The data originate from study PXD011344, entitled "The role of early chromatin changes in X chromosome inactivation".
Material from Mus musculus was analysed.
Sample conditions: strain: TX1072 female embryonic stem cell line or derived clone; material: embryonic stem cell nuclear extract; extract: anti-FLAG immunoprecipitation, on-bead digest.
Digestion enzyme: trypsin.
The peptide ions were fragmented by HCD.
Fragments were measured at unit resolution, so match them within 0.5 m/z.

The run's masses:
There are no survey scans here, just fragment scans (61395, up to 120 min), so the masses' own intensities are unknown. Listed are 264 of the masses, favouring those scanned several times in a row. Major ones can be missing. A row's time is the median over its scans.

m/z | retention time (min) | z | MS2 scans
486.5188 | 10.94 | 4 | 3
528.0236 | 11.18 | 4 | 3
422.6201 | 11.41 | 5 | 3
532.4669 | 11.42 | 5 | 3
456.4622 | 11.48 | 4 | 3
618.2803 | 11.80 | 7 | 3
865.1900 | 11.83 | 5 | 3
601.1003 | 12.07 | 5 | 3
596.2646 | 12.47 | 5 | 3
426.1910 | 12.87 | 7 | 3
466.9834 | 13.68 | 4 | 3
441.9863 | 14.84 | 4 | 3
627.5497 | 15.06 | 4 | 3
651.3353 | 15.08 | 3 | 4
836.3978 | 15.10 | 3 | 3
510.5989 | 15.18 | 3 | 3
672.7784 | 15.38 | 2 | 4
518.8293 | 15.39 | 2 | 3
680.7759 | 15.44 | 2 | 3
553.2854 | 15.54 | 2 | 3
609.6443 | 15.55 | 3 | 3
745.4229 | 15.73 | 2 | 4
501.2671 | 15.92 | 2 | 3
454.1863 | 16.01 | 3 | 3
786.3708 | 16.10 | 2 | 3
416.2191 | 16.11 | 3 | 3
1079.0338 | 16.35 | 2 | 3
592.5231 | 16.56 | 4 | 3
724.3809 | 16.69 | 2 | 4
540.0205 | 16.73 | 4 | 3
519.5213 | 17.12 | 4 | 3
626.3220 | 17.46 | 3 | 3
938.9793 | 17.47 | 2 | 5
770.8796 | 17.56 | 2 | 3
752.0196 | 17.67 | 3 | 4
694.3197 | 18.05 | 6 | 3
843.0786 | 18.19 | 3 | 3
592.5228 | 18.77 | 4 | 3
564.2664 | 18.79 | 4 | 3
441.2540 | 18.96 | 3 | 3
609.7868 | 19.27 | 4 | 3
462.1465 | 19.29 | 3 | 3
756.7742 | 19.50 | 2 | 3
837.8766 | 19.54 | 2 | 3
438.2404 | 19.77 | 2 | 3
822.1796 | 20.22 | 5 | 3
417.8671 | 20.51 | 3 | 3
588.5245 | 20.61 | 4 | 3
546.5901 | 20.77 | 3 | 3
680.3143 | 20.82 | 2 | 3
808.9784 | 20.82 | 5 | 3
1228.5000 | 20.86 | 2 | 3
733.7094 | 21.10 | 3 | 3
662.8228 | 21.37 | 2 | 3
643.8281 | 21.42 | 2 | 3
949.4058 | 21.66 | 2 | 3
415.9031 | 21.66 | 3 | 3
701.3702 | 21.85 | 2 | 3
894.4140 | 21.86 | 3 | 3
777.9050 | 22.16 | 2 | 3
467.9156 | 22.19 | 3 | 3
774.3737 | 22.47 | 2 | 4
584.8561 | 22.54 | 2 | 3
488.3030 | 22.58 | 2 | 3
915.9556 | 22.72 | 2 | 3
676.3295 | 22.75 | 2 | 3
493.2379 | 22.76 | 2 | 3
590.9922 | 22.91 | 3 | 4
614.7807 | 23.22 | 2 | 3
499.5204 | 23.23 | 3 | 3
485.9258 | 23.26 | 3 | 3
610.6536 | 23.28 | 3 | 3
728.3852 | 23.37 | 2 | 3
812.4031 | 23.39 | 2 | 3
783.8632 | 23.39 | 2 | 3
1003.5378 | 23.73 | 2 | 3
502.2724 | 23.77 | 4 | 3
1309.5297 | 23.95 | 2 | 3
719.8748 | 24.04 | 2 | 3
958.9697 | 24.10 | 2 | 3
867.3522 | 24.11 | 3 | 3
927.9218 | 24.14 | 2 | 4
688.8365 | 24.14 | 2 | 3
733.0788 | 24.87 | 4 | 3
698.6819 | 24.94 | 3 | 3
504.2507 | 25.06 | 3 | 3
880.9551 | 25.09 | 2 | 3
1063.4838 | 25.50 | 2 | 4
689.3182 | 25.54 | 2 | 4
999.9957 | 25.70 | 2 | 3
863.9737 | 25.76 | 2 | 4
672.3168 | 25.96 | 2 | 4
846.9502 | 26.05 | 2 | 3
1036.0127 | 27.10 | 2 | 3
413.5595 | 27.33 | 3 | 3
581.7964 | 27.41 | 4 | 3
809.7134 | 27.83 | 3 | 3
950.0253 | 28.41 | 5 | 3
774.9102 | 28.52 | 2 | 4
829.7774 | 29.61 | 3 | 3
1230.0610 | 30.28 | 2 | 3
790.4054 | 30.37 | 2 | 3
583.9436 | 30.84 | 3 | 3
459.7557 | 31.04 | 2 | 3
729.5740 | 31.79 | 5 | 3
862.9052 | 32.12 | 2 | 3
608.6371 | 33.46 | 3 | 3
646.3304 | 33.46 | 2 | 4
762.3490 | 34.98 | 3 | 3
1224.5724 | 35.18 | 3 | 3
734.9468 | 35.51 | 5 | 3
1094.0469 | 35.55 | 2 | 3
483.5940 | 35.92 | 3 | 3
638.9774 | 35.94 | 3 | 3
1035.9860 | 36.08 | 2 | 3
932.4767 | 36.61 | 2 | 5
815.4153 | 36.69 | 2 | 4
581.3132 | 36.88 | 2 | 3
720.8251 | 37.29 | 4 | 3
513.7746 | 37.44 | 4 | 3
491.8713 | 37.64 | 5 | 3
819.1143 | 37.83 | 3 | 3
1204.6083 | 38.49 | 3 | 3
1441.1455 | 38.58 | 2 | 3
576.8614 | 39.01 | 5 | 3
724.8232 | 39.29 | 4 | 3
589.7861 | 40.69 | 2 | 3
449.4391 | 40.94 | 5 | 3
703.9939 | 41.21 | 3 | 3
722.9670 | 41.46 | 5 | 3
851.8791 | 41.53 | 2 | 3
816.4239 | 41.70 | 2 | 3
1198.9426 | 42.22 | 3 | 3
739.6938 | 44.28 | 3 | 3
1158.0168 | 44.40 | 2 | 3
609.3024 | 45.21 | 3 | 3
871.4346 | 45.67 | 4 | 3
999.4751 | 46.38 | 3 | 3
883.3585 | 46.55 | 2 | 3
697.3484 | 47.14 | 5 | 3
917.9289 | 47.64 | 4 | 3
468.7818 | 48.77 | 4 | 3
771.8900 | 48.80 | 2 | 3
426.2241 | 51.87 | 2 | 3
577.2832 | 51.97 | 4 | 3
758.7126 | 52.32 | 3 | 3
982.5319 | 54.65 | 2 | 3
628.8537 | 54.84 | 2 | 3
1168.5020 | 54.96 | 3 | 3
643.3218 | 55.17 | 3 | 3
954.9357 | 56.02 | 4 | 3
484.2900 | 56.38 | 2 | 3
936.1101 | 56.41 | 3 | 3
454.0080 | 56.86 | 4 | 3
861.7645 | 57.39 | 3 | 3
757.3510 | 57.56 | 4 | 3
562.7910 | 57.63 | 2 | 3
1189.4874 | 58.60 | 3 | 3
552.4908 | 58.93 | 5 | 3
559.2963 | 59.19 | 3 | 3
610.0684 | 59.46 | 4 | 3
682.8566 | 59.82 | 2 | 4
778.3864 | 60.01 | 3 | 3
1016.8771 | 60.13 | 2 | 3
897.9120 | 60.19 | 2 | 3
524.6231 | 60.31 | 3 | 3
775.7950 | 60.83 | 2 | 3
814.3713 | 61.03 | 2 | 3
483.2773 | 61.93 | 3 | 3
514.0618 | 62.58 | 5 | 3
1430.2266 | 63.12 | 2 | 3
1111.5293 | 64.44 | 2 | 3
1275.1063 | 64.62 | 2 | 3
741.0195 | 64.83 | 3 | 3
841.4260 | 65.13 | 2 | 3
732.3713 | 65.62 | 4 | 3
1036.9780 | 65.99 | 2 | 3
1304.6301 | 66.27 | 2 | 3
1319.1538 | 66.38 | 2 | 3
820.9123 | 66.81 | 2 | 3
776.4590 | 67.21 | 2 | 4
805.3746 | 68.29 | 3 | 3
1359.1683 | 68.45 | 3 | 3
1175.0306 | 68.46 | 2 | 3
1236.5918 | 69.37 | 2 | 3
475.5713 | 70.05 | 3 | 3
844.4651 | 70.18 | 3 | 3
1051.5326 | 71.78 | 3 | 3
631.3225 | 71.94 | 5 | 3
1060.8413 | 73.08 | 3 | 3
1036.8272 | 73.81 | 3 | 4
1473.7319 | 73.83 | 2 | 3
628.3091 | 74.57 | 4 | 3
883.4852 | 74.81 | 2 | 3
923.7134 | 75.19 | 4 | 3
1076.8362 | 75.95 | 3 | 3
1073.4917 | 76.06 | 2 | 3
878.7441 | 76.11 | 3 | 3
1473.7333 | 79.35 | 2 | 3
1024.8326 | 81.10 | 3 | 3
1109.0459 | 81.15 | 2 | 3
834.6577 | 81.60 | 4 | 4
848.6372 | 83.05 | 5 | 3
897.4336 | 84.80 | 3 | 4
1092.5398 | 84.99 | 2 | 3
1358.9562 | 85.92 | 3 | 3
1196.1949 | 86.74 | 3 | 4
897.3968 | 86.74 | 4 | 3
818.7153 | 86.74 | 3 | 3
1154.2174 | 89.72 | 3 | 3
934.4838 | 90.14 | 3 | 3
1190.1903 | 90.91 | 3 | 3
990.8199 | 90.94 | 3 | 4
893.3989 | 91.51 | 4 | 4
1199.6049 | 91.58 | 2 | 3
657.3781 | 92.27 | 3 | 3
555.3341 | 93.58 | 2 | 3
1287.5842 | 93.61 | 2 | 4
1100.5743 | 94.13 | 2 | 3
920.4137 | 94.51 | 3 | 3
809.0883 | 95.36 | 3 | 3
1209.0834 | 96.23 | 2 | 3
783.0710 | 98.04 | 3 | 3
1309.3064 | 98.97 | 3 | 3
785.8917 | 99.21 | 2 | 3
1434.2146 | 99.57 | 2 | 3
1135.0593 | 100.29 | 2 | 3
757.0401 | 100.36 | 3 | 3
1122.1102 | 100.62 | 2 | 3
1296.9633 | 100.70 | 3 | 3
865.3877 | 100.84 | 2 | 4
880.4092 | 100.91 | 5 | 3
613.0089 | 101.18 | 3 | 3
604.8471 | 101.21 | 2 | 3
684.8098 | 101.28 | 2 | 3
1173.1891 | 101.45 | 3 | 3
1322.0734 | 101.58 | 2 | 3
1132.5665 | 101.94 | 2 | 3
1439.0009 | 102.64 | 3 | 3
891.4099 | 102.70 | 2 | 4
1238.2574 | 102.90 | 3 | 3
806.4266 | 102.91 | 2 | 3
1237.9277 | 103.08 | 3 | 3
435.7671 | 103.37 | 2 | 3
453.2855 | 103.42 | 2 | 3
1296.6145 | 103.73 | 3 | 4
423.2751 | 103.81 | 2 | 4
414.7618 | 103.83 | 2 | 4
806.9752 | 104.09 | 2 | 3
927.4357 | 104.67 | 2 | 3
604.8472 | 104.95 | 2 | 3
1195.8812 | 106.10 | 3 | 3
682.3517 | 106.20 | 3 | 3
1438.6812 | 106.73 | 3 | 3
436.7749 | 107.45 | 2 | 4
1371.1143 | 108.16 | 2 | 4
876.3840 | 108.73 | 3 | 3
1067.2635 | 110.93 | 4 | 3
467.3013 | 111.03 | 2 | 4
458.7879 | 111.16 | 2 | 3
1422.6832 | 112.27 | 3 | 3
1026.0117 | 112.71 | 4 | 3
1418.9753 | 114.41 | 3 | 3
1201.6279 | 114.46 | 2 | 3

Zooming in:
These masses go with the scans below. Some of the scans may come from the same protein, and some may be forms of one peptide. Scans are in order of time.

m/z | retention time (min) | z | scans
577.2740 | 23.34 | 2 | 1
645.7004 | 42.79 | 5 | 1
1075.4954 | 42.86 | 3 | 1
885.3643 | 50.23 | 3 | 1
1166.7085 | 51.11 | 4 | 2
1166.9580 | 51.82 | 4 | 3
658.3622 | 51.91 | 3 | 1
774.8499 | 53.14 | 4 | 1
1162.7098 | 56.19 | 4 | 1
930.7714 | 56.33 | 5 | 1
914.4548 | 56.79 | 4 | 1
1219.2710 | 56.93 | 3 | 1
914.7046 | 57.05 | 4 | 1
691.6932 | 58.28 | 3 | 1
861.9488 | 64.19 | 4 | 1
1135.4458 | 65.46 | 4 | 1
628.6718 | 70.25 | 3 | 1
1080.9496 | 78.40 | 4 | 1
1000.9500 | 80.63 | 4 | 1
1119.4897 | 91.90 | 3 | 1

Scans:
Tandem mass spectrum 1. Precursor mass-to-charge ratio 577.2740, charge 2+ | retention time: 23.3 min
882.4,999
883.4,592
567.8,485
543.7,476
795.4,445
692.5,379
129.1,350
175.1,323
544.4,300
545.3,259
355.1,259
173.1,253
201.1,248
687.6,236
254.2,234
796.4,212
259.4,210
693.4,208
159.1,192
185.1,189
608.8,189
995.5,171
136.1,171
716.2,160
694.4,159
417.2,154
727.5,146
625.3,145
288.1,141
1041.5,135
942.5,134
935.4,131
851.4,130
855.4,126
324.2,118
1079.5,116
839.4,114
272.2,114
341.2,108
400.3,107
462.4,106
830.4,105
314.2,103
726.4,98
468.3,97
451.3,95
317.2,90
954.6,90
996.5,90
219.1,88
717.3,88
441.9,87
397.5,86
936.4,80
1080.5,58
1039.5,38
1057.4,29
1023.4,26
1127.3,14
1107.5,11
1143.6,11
Identified fragments: y1 +R at 175.1, y3 +NQ at 417.2, y4 +Q at 545.3, y5 +F at 692.5, y6 +C at 795.4, y7 +S at 882.4, y7^2+ at 441.9, y8 +L at 995.5, b2 +AS at 159.1, b3 +L at 272.2, b8 at 851.4, b3-H2O at 254.2, b4-H2O at 341.2, precursor-H2O^2+ at 567.8, y5 13C at 693.4, y6 13C at 796.4, y7 13C at 883.4, y8 13C at 996.5
Possible peptides: {"ASLSCFQNQR": 0.99}
Source protein: SWI/SNF-related matrix-associated actin-dependent regulator of chromatin subfamily A containing DEAD/H box 1 (Smarcad1, Q04692)

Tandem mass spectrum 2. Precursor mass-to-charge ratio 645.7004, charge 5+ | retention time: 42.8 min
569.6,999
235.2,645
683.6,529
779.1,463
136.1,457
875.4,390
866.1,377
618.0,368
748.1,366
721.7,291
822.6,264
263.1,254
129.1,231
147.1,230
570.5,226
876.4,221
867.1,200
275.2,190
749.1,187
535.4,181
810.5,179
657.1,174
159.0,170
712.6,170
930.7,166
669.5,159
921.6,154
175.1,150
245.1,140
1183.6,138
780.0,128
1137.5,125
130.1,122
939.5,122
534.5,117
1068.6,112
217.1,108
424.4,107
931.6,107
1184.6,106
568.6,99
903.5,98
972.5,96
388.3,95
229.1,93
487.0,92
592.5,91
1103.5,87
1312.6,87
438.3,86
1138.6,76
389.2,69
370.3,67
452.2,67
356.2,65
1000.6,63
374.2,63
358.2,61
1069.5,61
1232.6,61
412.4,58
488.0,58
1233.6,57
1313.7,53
Identified fragments: y1 +K at 147.1, y2 +K at 275.2, y3 +I at 388.3, y4 +F at 535.4, y6 +FQ at 810.5, y7 +E at 939.5, y8 +E at 1068.6, y9 +D at 1183.6, y9^2+ at 592.5, y10 +E at 1312.6, y10^2+ at 657.1, y12^2+ +DE at 779.1, y13^2+ +S at 822.6, y14^2+ +S at 866.1, y15^2+ +E at 930.7, b2 +YV at 263.1, b8 at 903.5, b8^2+ at 452.2, b10 +YA at 1137.5, b10^2+ at 569.6, b11^2+ +P at 618.0, b12^2+ +M at 683.6, b13^2+ +E at 748.1, y1-H2O at 129.1, y3-H2O at 370.3, b2-H2O at 245.1, a2 at 235.2, y15-H2O^2+ or y7-H2O at 921.6, immonium Y at 136.1, y8 13C at 1069.5, b10 13C at 1138.6, y9 13C at 1184.6, y10 13C at 1313.7
Possible peptides: {"YVSGKRPDYAPMESSDEEDEEFQFIKK": 0.99}
Source protein: Microfibrillar-associated protein 1A (Mfap1a, C0HKD8)

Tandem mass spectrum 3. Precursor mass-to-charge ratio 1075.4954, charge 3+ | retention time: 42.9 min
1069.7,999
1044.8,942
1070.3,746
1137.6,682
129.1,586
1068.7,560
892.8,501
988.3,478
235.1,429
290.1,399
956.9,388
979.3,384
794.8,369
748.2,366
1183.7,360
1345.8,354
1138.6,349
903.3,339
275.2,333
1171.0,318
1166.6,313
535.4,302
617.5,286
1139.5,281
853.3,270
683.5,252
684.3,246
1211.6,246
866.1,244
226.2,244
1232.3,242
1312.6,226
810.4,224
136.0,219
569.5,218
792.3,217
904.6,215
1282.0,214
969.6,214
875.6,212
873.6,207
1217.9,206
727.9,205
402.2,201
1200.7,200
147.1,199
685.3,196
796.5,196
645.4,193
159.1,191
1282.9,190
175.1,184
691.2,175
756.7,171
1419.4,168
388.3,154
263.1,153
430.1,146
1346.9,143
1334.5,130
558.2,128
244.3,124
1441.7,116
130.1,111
Same neutral mass as scan 2, in a different charge state and at about the same time. Recurring here: scan 2's y1, y2, y3, y6, y8, y9, y10 and y14^2+.
Identified fragments: y1 +K at 147.1, y2 +K at 275.2, y3 +I at 388.3, y6 +FQF at 810.4, y8 +EE at 1068.7, y9 +D at 1183.7, y10 +E at 1312.6, y11 +E at 1441.7, y14^2+ +SSD at 866.1, y17^2+ +PME at 1044.8, y25^3+ at 988.3, b2 +YV at 263.1, b8 at 903.3, b10 +YA at 1137.6, b10^2+ at 569.5, b12^2+ +PM at 683.5, b13^2+ +E at 748.2, b16^2+ +SSD at 892.8, b17^2+ +E at 956.9, b22^2+ at 1282.0, b24^2+ +QF at 1419.4, y1-H2O at 129.1, y5-H2O at 645.4, a2 at 235.1, y4 or b5 at 535.4, y22^2+ or b23^2+ at 1345.8, precursor-H2O^3+ at 1069.7, immonium Y at 136.0, b10 13C at 1138.6
Possible peptides: {"YVSGKRPDYAPMESSDEEDEEFQFIKK": 0.99}
Source protein: Microfibrillar-associated protein 1A (Mfap1a, C0HKD8)

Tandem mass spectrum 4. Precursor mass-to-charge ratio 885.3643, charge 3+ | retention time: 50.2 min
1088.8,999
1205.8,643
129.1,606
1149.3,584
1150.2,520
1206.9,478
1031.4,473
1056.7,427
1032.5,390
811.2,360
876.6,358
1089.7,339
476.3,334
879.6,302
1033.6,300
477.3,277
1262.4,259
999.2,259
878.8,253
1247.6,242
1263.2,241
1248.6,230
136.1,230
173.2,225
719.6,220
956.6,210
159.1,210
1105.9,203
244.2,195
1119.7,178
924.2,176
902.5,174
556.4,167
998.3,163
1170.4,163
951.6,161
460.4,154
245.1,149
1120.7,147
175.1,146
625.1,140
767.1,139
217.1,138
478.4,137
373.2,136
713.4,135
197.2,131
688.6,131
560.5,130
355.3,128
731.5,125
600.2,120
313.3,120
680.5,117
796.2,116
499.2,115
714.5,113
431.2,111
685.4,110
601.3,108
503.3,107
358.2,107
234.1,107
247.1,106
Identified fragments: no ion series assigned
Possible peptides: unassigned

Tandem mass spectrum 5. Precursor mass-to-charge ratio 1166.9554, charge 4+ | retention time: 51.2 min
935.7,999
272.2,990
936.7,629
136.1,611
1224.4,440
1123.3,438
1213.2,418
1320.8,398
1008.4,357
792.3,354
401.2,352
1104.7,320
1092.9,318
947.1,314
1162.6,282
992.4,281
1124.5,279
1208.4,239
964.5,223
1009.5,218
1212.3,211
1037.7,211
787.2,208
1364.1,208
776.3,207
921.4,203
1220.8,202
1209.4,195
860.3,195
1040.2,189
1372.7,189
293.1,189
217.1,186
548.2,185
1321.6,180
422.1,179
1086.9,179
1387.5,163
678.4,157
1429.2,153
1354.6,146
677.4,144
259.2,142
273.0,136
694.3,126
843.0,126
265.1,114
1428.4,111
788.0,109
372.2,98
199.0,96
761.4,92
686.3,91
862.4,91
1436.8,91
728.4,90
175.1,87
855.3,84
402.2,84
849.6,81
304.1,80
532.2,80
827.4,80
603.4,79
Identified fragments: y1 +R at 175.1, y2 +P at 272.2, y3 +E at 401.2, y4 +M[Oxidation] at 548.2, y5 +E at 677.4, y6 +D at 792.3, y7 +E at 921.4, y8 +S at 1008.4, y9 +D at 1123.3, y10 +T at 1224.4, y11 +Y at 1387.5, y11^2+ at 694.3, b3 +KNE at 372.2, b6 +EME at 761.4, b7 +V at 860.3, b16^2+ at 947.1, b18^2+ +GE at 1040.2, b19^2+ +E at 1104.7, b23^2+ at 1320.8, b24^2+ +S at 1364.1, b25^2+ +E at 1428.4, immonium Y at 136.1, y3 13C at 402.2, y8 13C at 1009.5, y9 13C at 1124.5
Possible peptides: {"KNEEMEVMEVEDEGRSGEESESESEYEEYTDSEDEM[Oxidation]EPR isolated at M+1": 0.75, "KNEEMEVMEVEDEGR[Deamidated]SGEESESESEYEEYTDSEDEM[Oxidation]EPR": 0.10}
Either deamidation, or the instrument picked a heavier isotope.
Source protein: Microfibrillar-associated protein 1A (Mfap1a, C0HKD8)

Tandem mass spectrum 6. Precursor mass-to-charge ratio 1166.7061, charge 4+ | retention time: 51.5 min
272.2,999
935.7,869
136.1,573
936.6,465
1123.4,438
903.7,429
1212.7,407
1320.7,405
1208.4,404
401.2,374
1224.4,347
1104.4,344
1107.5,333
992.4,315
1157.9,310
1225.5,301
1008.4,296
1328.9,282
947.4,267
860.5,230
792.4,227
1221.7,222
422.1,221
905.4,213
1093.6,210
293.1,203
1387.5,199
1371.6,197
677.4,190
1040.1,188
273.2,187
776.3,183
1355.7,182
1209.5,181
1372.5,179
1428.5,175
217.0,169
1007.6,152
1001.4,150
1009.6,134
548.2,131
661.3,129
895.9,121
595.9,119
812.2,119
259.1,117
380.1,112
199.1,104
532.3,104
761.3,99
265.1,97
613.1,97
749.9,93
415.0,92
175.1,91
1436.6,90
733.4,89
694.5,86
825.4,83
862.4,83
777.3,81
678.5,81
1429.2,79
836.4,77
Identified fragments: y1 +R at 175.1, y2 +P at 272.2, y3 +E at 401.2, y4 +M[Oxidation] at 548.2, y5 +E at 677.4, y6 +D at 792.4, y8 +SE at 1008.4, y9 +D at 1123.4, y10 +T at 1224.4, y11 +Y at 1387.5, y11^2+ at 694.5, b6 at 761.3, b7 +V at 860.5, b14^2+ at 825.4, b15^2+ +R at 903.7, b18^2+ +SGE at 1040.1, b19^2+ +E at 1104.4, b21^2+ +SE at 1212.7, b23^2+ +SE at 1320.7, b25^2+ +SE at 1428.5, a6 at 733.4, immonium Y at 136.1, y5 13C at 678.5, y10 13C at 1225.5
Possible peptides: {"KNEEMEVMEVEDEGRSGEESESESEYEEYTDSEDEM[Oxidation]EPR": 0.75, "KNEEMEVM[Oxidation]EVEDEGRSGEESESESEYEEYTDSEDEMEPR": 0.20}
The site of the modification is ambiguous.
Source protein: Microfibrillar-associated protein 1A (Mfap1a, C0HKD8)

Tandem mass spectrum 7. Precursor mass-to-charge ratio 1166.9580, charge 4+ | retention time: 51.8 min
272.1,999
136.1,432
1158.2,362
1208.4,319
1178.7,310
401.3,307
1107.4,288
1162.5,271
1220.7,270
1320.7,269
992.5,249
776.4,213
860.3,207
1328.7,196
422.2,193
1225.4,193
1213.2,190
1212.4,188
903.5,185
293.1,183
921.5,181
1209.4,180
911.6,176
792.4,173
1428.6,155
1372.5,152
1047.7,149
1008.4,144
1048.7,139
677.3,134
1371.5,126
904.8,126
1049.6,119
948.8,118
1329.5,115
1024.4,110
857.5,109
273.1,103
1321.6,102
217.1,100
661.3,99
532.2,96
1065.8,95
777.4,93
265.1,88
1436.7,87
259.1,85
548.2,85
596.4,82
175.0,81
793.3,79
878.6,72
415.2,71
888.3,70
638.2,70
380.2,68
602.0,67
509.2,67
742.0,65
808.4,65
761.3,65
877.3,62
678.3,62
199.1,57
Identified fragments: y1 +R at 175.0, y2 +P at 272.1, y3 +E at 401.3, y4 +M at 532.2, y5 +E at 661.3, y6 +D at 776.4, y8 +SE at 992.5, y9 +D at 1107.4, y10 +T at 1208.4, y11 +Y at 1371.5, b6 at 761.3, b7 +V at 860.3, b15^2+ at 911.6, b21^2+ at 1220.7, b23^2+ +SE at 1328.7, b25^2+ +SE at 1436.7, y7-NH3 at 888.3, b24^2+ or b35-H2O^3+ at 1372.5, precursor-H2O^4+ at 1162.5, immonium Y at 136.1, y6 13C at 777.4, y10 13C at 1209.4
Possible peptides: {"KNEEMEVM[Oxidation]EVEDEGRSGEESESESEYEEYTDSEDEMEPR isolated at M+1": 0.95}
Source protein: Microfibrillar-associated protein 1A (Mfap1a, C0HKD8)

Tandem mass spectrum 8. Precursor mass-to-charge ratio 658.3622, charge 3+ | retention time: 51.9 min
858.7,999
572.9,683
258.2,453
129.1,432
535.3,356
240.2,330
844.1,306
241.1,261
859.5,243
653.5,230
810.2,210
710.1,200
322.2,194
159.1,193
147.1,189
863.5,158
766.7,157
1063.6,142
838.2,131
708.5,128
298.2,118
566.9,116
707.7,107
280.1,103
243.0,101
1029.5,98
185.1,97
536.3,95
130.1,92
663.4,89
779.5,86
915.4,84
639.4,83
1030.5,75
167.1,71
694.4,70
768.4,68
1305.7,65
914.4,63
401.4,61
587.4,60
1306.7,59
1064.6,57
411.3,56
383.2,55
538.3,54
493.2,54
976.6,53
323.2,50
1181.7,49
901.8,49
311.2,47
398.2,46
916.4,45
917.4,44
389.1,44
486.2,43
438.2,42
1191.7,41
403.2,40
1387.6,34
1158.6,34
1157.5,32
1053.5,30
Identified fragments: y1 +K at 147.1, y3 +YQ at 438.2, y4 +P at 535.3, y5 +K at 663.4, y7 +SL at 863.5, y8 +L at 976.6, y9 +S at 1063.6, y10 +Q at 1191.7, y11 +N at 1305.7, y11^2+ at 653.5, y12^2+ +L at 710.1, y13^2+ +L at 766.7, y14^2+ +S at 810.2, y15^2+ +P at 858.7, y15^3+ at 572.9, b2 +EQ at 258.2, b14^2+ at 768.4, y1-H2O at 129.1, y10-H2O^2+ at 587.4, b2-H2O at 240.2, b5-NH3 at 538.3, y4 13C at 536.3, y9 13C at 1064.6, y11 13C at 1306.7
Possible peptides: {"EQPSLLNQSLSLKPYQK": 0.99}
Source protein: SWI/SNF-related matrix-associated actin-dependent regulator of chromatin subfamily A containing DEAD/H box 1 (Smarcad1, Q04692)

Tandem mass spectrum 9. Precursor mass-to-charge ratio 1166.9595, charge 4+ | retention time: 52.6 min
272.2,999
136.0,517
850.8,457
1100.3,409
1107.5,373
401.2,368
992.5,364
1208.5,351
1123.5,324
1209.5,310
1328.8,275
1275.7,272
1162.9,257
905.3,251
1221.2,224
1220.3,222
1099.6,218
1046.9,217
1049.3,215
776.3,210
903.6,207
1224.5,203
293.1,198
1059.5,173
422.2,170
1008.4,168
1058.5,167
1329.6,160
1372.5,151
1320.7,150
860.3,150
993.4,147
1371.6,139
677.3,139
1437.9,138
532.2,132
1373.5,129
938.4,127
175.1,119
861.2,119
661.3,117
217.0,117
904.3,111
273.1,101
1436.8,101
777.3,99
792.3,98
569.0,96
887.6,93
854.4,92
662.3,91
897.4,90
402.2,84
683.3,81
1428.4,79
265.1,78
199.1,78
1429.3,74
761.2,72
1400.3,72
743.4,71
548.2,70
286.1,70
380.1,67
Identified fragments: y1 +R at 175.1, y2 +P at 272.2, y3 +E at 401.2, y4 +M at 532.2, y5 +E at 661.3, y6 +D at 776.3, y7 +E at 905.3, y8 +S at 992.5, y9 +D at 1107.5, y10 +T at 1208.5, y11 +Y at 1371.6, y20^2+ at 1221.2, b6 at 761.2, b7 +V at 860.3, b9^2+ +M[Oxidation]E at 569.0, b23^2+ at 1328.8, b25^2+ +SE at 1436.8, b6-H2O at 743.4, b24^2+ or b35-H2O^3+ at 1372.5, immonium Y at 136.0, y3 13C at 402.2, y6 13C at 777.3, y8 13C at 993.4, y10 13C at 1209.5
Possible peptides: {"KNEEMEVM[Oxidation]EVEDEGRSGEESESESEYEEYTDSEDEMEPR isolated at M+1": 0.90}
Source protein: Microfibrillar-associated protein 1A (Mfap1a, C0HKD8)

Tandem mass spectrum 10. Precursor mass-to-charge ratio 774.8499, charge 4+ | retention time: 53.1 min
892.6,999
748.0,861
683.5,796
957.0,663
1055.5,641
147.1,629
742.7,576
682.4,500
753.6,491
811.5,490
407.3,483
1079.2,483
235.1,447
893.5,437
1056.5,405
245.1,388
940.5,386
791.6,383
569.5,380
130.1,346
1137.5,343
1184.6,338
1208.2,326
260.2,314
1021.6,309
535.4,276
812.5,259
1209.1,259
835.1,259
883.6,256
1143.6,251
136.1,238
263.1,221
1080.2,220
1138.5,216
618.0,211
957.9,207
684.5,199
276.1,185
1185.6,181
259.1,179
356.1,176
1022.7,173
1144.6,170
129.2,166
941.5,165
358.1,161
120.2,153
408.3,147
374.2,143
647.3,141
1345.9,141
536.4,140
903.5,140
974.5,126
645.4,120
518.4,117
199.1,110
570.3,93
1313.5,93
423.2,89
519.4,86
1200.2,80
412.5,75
Compared with scan 3, the neutral mass is about 128.09 Da lighter. Shared peaks include scan 3's b8, b10, b10^2+, b12^2+, b13^2+, b16^2+, b17^2+ and y1. Moved by the same mass: scan 3's y3 to 260.2 (y2 here), y6 to 682.4 (y5 here), y8 to 940.5 (y7 here), y9 to 1055.5 (y8 here), y10 to 1184.6 (y9 here).
Identified fragments: y1 +K at 147.1, y2 +I at 260.2, y3 +F at 407.3, y4 +Q at 535.4, y5 +F at 682.4, y6 +E at 811.5, y7 +E at 940.5, y8 +D at 1055.5, y9 +E at 1184.6, y10 +E at 1313.5, b2 +YV at 263.1, b8 at 903.5, b10 +YA at 1137.5, b10^2+ at 569.5, b11^2+ +P at 618.0, b12^2+ +M at 683.5, b13^2+ +E at 748.0, b14^2+ +S at 791.6, b15^2+ +S at 835.1, b16^2+ +D at 892.6, b17^2+ +E at 957.0, b18^2+ +E at 1021.6, b19^2+ +D at 1079.2, b20^2+ +E at 1143.6, b21^2+ +E at 1208.2, y1-H2O at 129.2, b2-H2O at 245.1, b16-H2O^2+ at 883.6, a2 at 235.1, b5-NH3 or y4-NH3 at 518.4, y22^2+ or b23^2+ at 1345.9, immonium F at 120.2, immonium Y at 136.1, y3 13C at 408.3, y6 13C at 812.5, y7 13C at 941.5, y8 13C at 1056.5, b10 13C at 1138.5, y9 13C at 1185.6
Possible peptides: {"YVSGKRPDYAPMESSDEEDEEFQFIK": 0.99}
Source protein: Microfibrillar-associated protein 1A (Mfap1a, C0HKD8)

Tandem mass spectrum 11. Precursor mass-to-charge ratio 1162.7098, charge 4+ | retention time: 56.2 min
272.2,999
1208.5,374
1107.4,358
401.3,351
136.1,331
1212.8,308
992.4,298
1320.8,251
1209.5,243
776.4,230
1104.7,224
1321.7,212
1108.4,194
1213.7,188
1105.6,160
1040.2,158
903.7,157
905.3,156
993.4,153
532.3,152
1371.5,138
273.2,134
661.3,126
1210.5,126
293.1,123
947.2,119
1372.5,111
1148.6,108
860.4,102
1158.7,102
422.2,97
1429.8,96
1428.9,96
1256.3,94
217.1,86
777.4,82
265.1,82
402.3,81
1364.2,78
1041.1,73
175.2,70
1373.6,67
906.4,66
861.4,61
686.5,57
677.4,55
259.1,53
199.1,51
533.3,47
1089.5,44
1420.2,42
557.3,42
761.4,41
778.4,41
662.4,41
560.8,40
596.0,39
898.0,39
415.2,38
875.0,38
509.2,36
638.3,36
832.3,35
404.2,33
Identified fragments: y1 +R at 175.2, y2 +P at 272.2, y3 +E at 401.3, y4 +M at 532.3, y5 +E at 661.3, y6 +D at 776.4, y7 +E at 905.3, y8 +S at 992.4, y9 +D at 1107.4, y10 +T at 1208.5, y11 +Y at 1371.5, y11^2+ at 686.5, b6 at 761.4, b7 +V at 860.4, b9^2+ +ME at 560.8, b18^2+ at 1040.2, b19^2+ +E at 1104.7, b21^2+ +SE at 1212.8, b22^2+ +S at 1256.3, b23^2+ +E at 1320.8, b24^2+ +S at 1364.2, b25^2+ +E at 1428.9, y9-H2O at 1089.5, immonium Y at 136.1, y3 13C at 402.3, y4 13C at 533.3, y5 13C at 662.4, y6 13C at 777.4, b7 13C at 861.4, y7 13C at 906.4, y8 13C at 993.4, y9 13C at 1108.4, y10 13C at 1209.5, y11 13C at 1372.5
Possible peptides: {"KNEEMEVMEVEDEGRSGEESESESEYEEYTDSEDEMEPR": 0.99}
Source protein: Microfibrillar-associated protein 1A (Mfap1a, C0HKD8)

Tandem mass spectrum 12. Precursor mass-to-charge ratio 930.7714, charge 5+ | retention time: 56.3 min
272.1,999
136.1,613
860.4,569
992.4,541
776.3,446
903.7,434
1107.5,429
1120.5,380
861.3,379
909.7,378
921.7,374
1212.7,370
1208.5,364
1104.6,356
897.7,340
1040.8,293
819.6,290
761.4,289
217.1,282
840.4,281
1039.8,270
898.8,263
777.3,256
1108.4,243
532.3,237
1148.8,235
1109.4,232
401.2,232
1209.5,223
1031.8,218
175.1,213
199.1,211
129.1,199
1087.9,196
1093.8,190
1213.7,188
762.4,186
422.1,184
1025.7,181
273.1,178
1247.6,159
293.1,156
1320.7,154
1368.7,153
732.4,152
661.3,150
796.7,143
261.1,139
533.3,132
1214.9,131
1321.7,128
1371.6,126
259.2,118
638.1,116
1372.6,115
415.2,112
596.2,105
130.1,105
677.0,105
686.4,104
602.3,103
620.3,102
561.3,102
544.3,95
Identified fragments: y1 +R at 175.1, y2 +P at 272.1, y3 +E at 401.2, y4 +M at 532.3, y5 +E at 661.3, y6 +D at 776.3, y8 +SE at 992.4, y9 +D at 1107.5, y10 +T at 1208.5, y11 +Y at 1371.6, y11^2+ at 686.4, b6 at 761.4, b7 +V at 860.4, b9 +ME at 1120.5, b12^2+ +VED at 732.4, b19^2+ at 1104.6, b21^2+ +SE at 1212.7, b23^2+ +SE at 1320.7, b24^3+ +S at 909.7, immonium Y at 136.1, b6 13C at 762.4, y6 13C at 777.3, b7 13C at 861.3, y9 13C at 1108.4, y10 13C at 1209.5, y11 13C at 1372.6
Possible peptides: {"KNEEMEVMEVEDEGRSGEESESESEYEEYTDSEDEMEPR isolated at M+2": 0.99}
Source protein: Microfibrillar-associated protein 1A (Mfap1a, C0HKD8)

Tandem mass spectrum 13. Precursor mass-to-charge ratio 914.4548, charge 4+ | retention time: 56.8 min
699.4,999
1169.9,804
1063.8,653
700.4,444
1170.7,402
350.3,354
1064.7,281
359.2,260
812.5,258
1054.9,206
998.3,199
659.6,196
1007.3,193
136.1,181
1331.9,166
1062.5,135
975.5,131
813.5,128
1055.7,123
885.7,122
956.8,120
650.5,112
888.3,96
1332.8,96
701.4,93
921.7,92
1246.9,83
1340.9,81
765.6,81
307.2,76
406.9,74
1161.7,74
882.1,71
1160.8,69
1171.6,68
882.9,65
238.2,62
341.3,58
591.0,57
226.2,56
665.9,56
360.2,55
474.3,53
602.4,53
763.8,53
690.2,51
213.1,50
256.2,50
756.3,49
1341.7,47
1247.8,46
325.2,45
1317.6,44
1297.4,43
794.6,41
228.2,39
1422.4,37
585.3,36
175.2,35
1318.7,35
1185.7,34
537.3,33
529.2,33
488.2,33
Identified fragments: y1 +R at 175.2, y3 +PS at 359.2, y4 +D at 474.3, y5 +Q at 602.4, y6 +P at 699.4, y6^2+ at 350.3, y7 +L at 812.5, y7^2+ at 406.9, y8 +Y at 975.5, y8^2+ at 488.2, y9 +S at 1062.5, y12 +PGT at 1317.6, y12^2+ at 659.6, y14^2+ +PD at 765.6, y22^2+ at 1185.7, b4 at 529.2, b13^2+ at 763.8, b15^2+ +NE at 885.7, b17^2+ +AA at 956.8, b18^2+ +T at 1007.3, b19^2+ +L at 1063.8, b21^2+ +PD at 1169.9, b23^2+ +PG at 1246.9, b24^2+ +T at 1297.4, b25^2+ +S at 1340.9, b26^2+ +Y at 1422.4, y5-NH3 at 585.3, b18-H2O^2+ at 998.3, b25-H2O^2+ at 1331.9, immonium Y at 136.1, y3 13C at 360.2, y6 13C at 700.4, y7 13C at 813.5, y12 13C at 1318.7
Possible peptides: {"KREDAITQQNTIQNEAATLPDPGTSYLPQDPSR": 0.99}
Source protein: PRKC apoptosis WT1 regulator protein (Pawr, Q925B0)

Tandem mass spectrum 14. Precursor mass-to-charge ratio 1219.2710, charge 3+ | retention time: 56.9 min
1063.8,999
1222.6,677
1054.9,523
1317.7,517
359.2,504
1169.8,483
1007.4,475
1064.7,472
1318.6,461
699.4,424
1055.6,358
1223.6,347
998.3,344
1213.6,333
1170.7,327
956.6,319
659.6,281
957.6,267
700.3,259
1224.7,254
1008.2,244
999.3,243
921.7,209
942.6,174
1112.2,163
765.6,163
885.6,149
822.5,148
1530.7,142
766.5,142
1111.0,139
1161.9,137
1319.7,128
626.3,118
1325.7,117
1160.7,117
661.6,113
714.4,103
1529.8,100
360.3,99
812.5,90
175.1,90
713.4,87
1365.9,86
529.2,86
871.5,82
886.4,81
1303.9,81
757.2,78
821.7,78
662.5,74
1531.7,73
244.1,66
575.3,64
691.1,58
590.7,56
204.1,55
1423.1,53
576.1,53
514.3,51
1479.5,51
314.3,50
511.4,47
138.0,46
Identified fragments: y1 +R at 175.1, y3 +PS at 359.2, y6 +PQD at 699.4, y7 +L at 812.5, y12 at 1317.7, y12^2+ at 659.6, y14 +PD at 1529.8, y14^2+ at 765.6, b4 at 529.2, b6 +AI at 713.4, b8 +TQ at 942.6, b15^2+ at 885.6, b17^2+ +AA at 956.6, b18^2+ +T at 1007.4, b19^2+ +L at 1063.8, b20^2+ +P at 1112.2, b21^2+ +D at 1169.8, y2-H2O at 244.1, b4-H2O at 511.4, b18-H2O^2+ at 998.3, b19-H2O^2+ at 1054.9, b21-H2O^2+ at 1160.7, y3 13C at 360.3, y12 13C at 1318.6
Possible peptides: {"KREDAITQQNTIQNEAATLPDPGTSYLPQDPSR isolated at M+1": 0.45, "KREDAITQQN[Deamidated]TIQNEAATLPDPGTSYLPQDPSR": 0.15, "KREDAITQQ[Deamidated]NTIQNEAATLPDPGTSYLPQDPSR": 0.15}
Source protein: PRKC apoptosis WT1 regulator protein (Pawr, Q925B0), if the peptide is right

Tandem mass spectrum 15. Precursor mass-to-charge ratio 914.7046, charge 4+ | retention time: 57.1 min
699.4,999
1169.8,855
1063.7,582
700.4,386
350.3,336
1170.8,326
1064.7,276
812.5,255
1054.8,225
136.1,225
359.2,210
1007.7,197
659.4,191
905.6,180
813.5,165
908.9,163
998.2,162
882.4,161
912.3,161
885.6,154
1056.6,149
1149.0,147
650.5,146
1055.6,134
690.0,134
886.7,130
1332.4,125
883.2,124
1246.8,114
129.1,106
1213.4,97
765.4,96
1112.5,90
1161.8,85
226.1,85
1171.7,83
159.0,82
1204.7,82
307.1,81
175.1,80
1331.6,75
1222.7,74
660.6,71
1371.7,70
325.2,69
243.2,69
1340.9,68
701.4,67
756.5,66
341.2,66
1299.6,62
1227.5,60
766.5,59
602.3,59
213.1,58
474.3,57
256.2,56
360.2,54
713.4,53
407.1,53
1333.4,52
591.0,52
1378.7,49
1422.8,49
Identified fragments: y1 +R at 175.1, y3 +PS at 359.2, y4 +D at 474.3, y5 +Q at 602.3, y6 +P at 699.4, y6^2+ at 350.3, y7 +L at 812.5, y7^2+ at 407.1, y12^2+ at 659.4, y14^2+ +PD at 765.4, b6 at 713.4, b15^2+ at 885.6, b19^2+ at 1063.7, b20^2+ +P at 1112.5, b21^2+ +D at 1169.8, b23^2+ +PG at 1246.8, b25^2+ +TS at 1340.9, y3-H2O at 341.2, y12-H2O at 1299.6, b16-H2O^2+ at 912.3, b18-H2O^2+ at 998.2, b19-H2O^2+ at 1054.8, immonium Y at 136.1, y3 13C at 360.2, y6 13C at 700.4, y7 13C at 813.5
Possible peptides: {"KREDAITQQNTIQNEAATLPDPGTSYLPQDPSR isolated at M+1": 0.25, "KREDAITQQN[Deamidated]TIQNEAATLPDPGTSYLPQDPSR": 0.20, "KREDAITQQ[Deamidated]NTIQNEAATLPDPGTSYLPQDPSR": 0.15, "KREDAITQ[Deamidated]QNTIQNEAATLPDPGTSYLPQDPSR": 0.15}
Source protein: PRKC apoptosis WT1 regulator protein (Pawr, Q925B0), if the peptide is right

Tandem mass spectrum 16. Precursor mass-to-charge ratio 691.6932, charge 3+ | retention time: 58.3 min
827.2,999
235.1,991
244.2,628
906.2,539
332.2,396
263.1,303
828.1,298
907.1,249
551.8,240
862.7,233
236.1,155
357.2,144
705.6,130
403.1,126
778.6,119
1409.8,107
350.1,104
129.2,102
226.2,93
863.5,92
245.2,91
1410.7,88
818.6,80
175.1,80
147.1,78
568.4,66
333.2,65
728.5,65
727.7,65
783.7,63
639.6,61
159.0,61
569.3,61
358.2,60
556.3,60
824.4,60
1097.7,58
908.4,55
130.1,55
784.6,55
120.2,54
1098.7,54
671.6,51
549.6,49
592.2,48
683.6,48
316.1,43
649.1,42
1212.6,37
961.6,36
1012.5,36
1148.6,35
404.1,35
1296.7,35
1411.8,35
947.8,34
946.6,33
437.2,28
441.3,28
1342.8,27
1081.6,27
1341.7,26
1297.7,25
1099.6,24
Identified fragments: y1 +K at 147.1, y2 +P at 244.2, y3 +L at 357.2, y9 at 1097.7, y9^2+ at 549.6, y10 +D at 1212.6, y11 +E at 1341.7, y11^2+ at 671.6, y13^2+ +TL at 778.6, y14^2+ +P at 827.2, y14^3+ at 551.8, y15^2+ +A at 862.7, y16^2+ +S at 906.2, b2 +DF at 263.1, b3 +S at 350.1, y1-H2O at 129.2, y2-H2O at 226.2, b3-H2O at 332.2, b4-H2O at 403.1, a2 at 235.1, b4-H2O 13C at 404.1, y11 13C at 1342.8
Possible peptides: {"DFSAPTLEDHFNKTILPK": 0.99}
Source protein: Microfibrillar-associated protein 1A (Mfap1a, C0HKD8)

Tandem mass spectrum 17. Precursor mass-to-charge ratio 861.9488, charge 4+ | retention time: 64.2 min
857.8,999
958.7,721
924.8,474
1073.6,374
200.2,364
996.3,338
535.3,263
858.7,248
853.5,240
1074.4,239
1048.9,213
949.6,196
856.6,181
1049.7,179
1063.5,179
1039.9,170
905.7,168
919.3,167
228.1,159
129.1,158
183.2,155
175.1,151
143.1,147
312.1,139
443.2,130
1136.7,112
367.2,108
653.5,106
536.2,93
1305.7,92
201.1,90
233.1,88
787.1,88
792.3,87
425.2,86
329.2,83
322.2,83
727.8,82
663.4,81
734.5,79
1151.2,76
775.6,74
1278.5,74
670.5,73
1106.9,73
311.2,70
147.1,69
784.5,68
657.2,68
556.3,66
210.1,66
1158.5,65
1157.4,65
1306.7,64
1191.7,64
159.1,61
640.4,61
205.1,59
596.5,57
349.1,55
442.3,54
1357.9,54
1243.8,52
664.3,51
Against scan 8, the neutral mass is about 1471.70 Da heavier. The peaks in common include scan 8's y1, y4, y5, y9, y11 and y11^2+.
Identified fragments: y1 +K at 147.1, y4 +PYQ at 535.3, y5 +K at 663.4, y9 at 1063.5, y10^2+ +Q at 596.5, y11 +N at 1305.7, y11^2+ at 653.5, y21^2+ at 1243.8, y24^2+ +NGG at 1357.9, y25^3+ +G at 924.8, y27^3+ +LT at 996.3, y29^3+ +TM at 1073.6, b2 +QV at 228.1, b3 +T at 329.2, y1-H2O at 129.1, b2-H2O at 210.1, b3-H2O at 311.2, b3-NH3 at 312.1, b4-H2O at 442.3, b4-NH3 at 443.2, b5-NH3 at 556.3, b6-NH3 at 657.2, b15-H2O^2+ at 792.3, b16-H2O^2+ at 856.6, a2 at 200.2, y24^3+ or b17-NH3^2+ at 905.7, immonium W at 159.1, y4 13C at 536.2, y11 13C at 1306.7
Possible peptides: {"QVTMLTGNGGGWNREQPSLLNQSLSLKPYQK": 0.90}
Source protein: SWI/SNF-related matrix-associated actin-dependent regulator of chromatin subfamily A containing DEAD/H box 1 (Smarcad1, Q04692)

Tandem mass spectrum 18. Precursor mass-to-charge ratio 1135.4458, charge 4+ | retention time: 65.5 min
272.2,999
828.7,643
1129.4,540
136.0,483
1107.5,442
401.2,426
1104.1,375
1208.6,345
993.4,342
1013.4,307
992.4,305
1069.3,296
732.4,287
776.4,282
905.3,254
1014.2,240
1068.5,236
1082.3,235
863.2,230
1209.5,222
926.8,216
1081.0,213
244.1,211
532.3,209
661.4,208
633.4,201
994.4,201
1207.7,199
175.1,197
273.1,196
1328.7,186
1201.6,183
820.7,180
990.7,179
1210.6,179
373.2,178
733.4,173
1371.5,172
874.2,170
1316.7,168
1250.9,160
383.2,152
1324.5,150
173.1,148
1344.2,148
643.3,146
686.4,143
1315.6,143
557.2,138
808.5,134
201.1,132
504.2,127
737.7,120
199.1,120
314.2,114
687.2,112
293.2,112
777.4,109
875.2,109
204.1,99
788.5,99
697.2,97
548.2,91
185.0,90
Identified fragments: y1 +R at 175.1, y2 +P at 272.2, y3 +E at 401.2, y3^2+ at 201.1, y4 +M at 532.3, y5 +E at 661.4, y6 +D at 776.4, y7 +E at 905.3, y8 +S at 992.4, y10 +TD at 1208.6, y11 +Y at 1371.5, y11^2+ at 686.4, b2 +NE at 244.1, b3 +E at 373.2, b4 +M at 504.2, b5 +E at 633.4, b6 +V at 732.4, y3-H2O at 383.2, y5-H2O at 643.3, y9 or b9 at 1107.5, immonium Y at 136.0, b6 13C at 733.4, y6 13C at 777.4, y10 13C at 1209.5
Possible peptides: {"NEEMEVM[Oxidation]EVEDEGRSGEESESESEYEEYTDSEDEMEPR isolated at M+3": 0.90}
Source protein: Microfibrillar-associated protein 1A (Mfap1a, C0HKD8)

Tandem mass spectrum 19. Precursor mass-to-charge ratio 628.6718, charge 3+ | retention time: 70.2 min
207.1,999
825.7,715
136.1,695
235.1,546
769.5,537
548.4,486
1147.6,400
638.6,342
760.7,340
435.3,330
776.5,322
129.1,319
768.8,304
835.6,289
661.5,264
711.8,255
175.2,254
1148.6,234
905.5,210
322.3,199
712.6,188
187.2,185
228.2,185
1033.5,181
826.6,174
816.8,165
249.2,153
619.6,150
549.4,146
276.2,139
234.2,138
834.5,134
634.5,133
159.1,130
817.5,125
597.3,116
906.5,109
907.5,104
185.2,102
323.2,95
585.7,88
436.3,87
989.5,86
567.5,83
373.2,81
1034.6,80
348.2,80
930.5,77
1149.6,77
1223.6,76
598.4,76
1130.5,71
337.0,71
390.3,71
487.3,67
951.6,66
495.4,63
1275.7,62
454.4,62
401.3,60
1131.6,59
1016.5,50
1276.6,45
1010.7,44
Identified fragments: y1 +R at 175.2, y2 +F at 322.3, y3 +L at 435.3, y4 +L at 548.4, y5 +I at 661.5, y6 +D at 776.5, y7 +E at 905.5, y8 +Q at 1033.5, y9 +N at 1147.6, y10 +K at 1275.7, y10^2+ at 638.6, y11^2+ +F at 711.8, y12^2+ +N at 768.8, y13^2+ +I at 825.7, b2 +AY at 235.1, b3 +I at 348.2, b10 at 1223.6, y8-NH3 at 1016.5, y9-NH3 at 1130.5, b7-NH3 at 834.5, a2 at 207.1, immonium Y at 136.1, y3 13C at 436.3, y4 13C at 549.4, y7 13C at 906.5, y8 13C at 1034.6, y9-NH3 13C at 1131.6, y9 13C at 1148.6, y10 13C at 1276.6
Possible peptides: {"AYINFKNQEDILLFR": 0.99}
Source protein: UPF3 regulator of nonsense transcripts homolog B (yeast) (Upf3b, Q3ULL6)

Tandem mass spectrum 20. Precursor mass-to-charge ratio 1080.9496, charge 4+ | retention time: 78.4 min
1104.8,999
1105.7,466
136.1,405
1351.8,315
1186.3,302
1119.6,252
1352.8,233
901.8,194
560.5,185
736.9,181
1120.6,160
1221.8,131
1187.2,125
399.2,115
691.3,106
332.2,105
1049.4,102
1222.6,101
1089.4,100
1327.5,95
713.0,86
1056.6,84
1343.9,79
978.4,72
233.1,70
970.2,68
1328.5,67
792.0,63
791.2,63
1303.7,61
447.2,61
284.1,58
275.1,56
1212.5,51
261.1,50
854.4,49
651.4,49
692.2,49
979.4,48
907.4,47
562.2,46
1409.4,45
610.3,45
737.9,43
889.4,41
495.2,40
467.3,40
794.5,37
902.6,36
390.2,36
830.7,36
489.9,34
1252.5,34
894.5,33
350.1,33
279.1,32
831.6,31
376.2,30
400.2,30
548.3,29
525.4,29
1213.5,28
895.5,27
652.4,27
Identified fragments: y3 +YER at 467.3, y5 +LA at 651.4, y7 +QD at 894.5, y9 +PK at 1119.6, y9^2+ at 560.5, y19^2+ at 1104.8, y19^3+ at 736.9, y20^2+ +Y at 1186.3, y21^2+ +A at 1221.8, y23^2+ +PY at 1351.8, y23^3+ at 901.8, y24^2+ +D at 1409.4, b3 +[Acetyl]-SYP at 390.2, b6 +ADD at 691.3, b7 +Y at 854.4, b2-H2O at 275.1, b11-H2O at 1252.5, a5 at 548.3, immonium Y at 136.1, y5 13C at 652.4, b6 13C at 692.2, y9 13C at 1120.6
Possible peptides: {"[Acetyl]-SYPADDYESEAAYDPYAYPGDYDMHTGDPKQDLAYER": 0.90}
Source protein: Eukaryotic translation initiation factor 3 subunit L (Eif3l, Q8QZY1)

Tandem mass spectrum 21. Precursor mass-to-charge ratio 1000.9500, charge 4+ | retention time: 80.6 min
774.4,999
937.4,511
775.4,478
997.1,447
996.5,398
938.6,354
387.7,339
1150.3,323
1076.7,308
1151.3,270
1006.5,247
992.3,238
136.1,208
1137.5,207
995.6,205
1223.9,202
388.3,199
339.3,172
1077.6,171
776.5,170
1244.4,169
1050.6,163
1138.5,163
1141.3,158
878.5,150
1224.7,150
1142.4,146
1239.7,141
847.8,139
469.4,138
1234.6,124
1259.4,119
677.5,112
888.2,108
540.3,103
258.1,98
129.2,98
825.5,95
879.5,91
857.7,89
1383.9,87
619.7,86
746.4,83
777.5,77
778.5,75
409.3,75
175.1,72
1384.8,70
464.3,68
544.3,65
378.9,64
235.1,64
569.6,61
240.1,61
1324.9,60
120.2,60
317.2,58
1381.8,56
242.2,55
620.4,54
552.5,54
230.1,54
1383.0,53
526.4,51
Identified fragments: y1 +R at 175.1, y3 +YA at 409.3, y4 +M at 540.3, y5^2+ +H at 339.3, y6 +P at 774.4, y6^2+ at 387.7, y7 +Y at 937.4, y7^2+ at 469.4, y8 +L at 1050.6, y9 +S at 1137.5, y9^2+ at 569.6, y22^2+ at 1383.9, b2 +EQ at 258.1, b7 at 878.5, b8 +Q at 1006.5, b9^2+ +P at 552.5, b10 +M at 1234.6, b17^2+ at 1076.7, b18^2+ +F at 1150.3, b19^2+ +F at 1223.9, b22^2+ +SND at 1381.8, b2-H2O at 240.1, a2 at 230.1, y5 or y11^2+ at 677.5, precursor-H2O^4+ at 996.5, immonium F at 120.2, immonium Y at 136.1, y6 13C at 775.4, b7 13C at 879.5, y9 13C at 1138.5
Possible peptides: {"EQLQEHLQPMPEHDYFEFFSNDTSLYPHMYAR isolated at M+1": 0.85}
Source protein: UPF3 regulator of nonsense transcripts homolog B (yeast) (Upf3b, Q3ULL6)

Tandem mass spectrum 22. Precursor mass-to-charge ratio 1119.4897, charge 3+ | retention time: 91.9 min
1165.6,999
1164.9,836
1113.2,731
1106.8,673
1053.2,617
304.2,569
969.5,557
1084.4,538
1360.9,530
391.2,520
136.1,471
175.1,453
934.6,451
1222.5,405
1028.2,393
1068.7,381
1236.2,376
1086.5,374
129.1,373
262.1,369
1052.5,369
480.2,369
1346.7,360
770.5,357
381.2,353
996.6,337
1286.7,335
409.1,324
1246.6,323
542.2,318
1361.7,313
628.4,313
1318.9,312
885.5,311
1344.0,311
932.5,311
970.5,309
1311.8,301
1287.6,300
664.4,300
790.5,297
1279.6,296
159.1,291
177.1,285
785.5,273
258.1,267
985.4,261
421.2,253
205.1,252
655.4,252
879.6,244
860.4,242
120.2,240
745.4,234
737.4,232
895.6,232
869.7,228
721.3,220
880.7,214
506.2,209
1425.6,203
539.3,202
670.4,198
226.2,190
Identified fragments: y1 +R at 175.1, y2 +E at 304.2, y3 +S at 391.2, y4 +C[Trioxidation] at 542.2, y5 +L at 655.4, y8 +GKE at 969.5, y9 +D at 1084.4, y12^2+ +YEL at 745.4, y20^2+ at 1164.9, y21^2+ +D at 1222.5, y23^2+ +FE at 1360.9, y24^2+ +E at 1425.6, b2 +GF at 205.1, b3 +G at 262.1, b4 +F at 409.1, b17^2+ at 934.6, a2 at 177.1, immonium F at 120.2, immonium Y at 136.1, y8 13C at 970.5
Possible peptides: {"GFGFVEFEDPRDADDAVYELDGKELC[Trioxidation]SER": 0.85}
Source protein: Serine/arginine-rich splicing factor 5 (Srsf5, O35326)

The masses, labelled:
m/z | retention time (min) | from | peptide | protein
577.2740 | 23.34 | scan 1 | ASLSCFQNQR | Smarcad1
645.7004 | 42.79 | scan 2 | YVSGKRPDYAPMESSDEEDEEFQFIKK | Mfap1a
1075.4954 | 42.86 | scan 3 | YVSGKRPDYAPMESSDEEDEEFQFIKK | Mfap1a
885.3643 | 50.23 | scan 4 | unassigned | -
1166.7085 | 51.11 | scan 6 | KNEEMEVMEVEDEGRSGEESESESEYEEYTDSEDEM[Oxidation]EPR (site uncertain) | Mfap1a
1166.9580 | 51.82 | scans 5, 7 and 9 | KNEEMEVM[Oxidation]EVEDEGRSGEESESESEYEEYTDSEDEMEPR isolated at M+1 | Mfap1a
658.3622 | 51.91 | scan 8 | EQPSLLNQSLSLKPYQK | Smarcad1
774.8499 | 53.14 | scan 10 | YVSGKRPDYAPMESSDEEDEEFQFIK | Mfap1a
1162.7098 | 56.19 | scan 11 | KNEEMEVMEVEDEGRSGEESESESEYEEYTDSEDEMEPR | Mfap1a
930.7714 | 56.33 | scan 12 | KNEEMEVMEVEDEGRSGEESESESEYEEYTDSEDEMEPR isolated at M+2 | Mfap1a
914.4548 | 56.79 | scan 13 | KREDAITQQNTIQNEAATLPDPGTSYLPQDPSR | Pawr
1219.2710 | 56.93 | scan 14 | KREDAITQQNTIQNEAATLPDPGTSYLPQDPSR isolated at M+1 (only a guess) | Pawr, if the peptide is right
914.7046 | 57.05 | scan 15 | KREDAITQQNTIQNEAATLPDPGTSYLPQDPSR isolated at M+1 (only a guess) | Pawr, if the peptide is right
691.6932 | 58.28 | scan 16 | DFSAPTLEDHFNKTILPK | Mfap1a
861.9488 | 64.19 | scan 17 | QVTMLTGNGGGWNREQPSLLNQSLSLKPYQK | Smarcad1
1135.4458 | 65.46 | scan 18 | NEEMEVM[Oxidation]EVEDEGRSGEESESESEYEEYTDSEDEMEPR isolated at M+3 | Mfap1a
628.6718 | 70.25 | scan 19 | AYINFKNQEDILLFR | Upf3b
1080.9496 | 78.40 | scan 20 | [Acetyl]-SYPADDYESEAAYDPYAYPGDYDMHTGDPKQDLAYER | Eif3l
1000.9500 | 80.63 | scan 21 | EQLQEHLQPMPEHDYFEFFSNDTSLYPHMYAR isolated at M+1 | Upf3b
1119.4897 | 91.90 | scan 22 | GFGFVEFEDPRDADDAVYELDGKELC[Trioxidation]SER | Srsf5

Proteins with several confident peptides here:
- Scans 1, 8 and 17: 3 peptides of SWI/SNF-related matrix-associated actin-dependent regulator of chromatin subfamily A containing DEAD/H box 1 (Smarcad1, Q04692). These scans cover residues 78-87 and 467-497 of its 1021 residues.
- Scans 2, 3, 5, 6, 7, 9, 10, 11, 12, 16 and 18: 5 peptides of Microfibrillar-associated protein 1A (Mfap1a, C0HKD8). These scans cover residues 39-65, 160-198 and 359-376 of its 439 residues.
- Scans 19 and 21: 2 peptides of UPF3 regulator of nonsense transcripts homolog B (yeast) (Upf3b, Q3ULL6). These scans cover residues 65-111 of its 472 residues.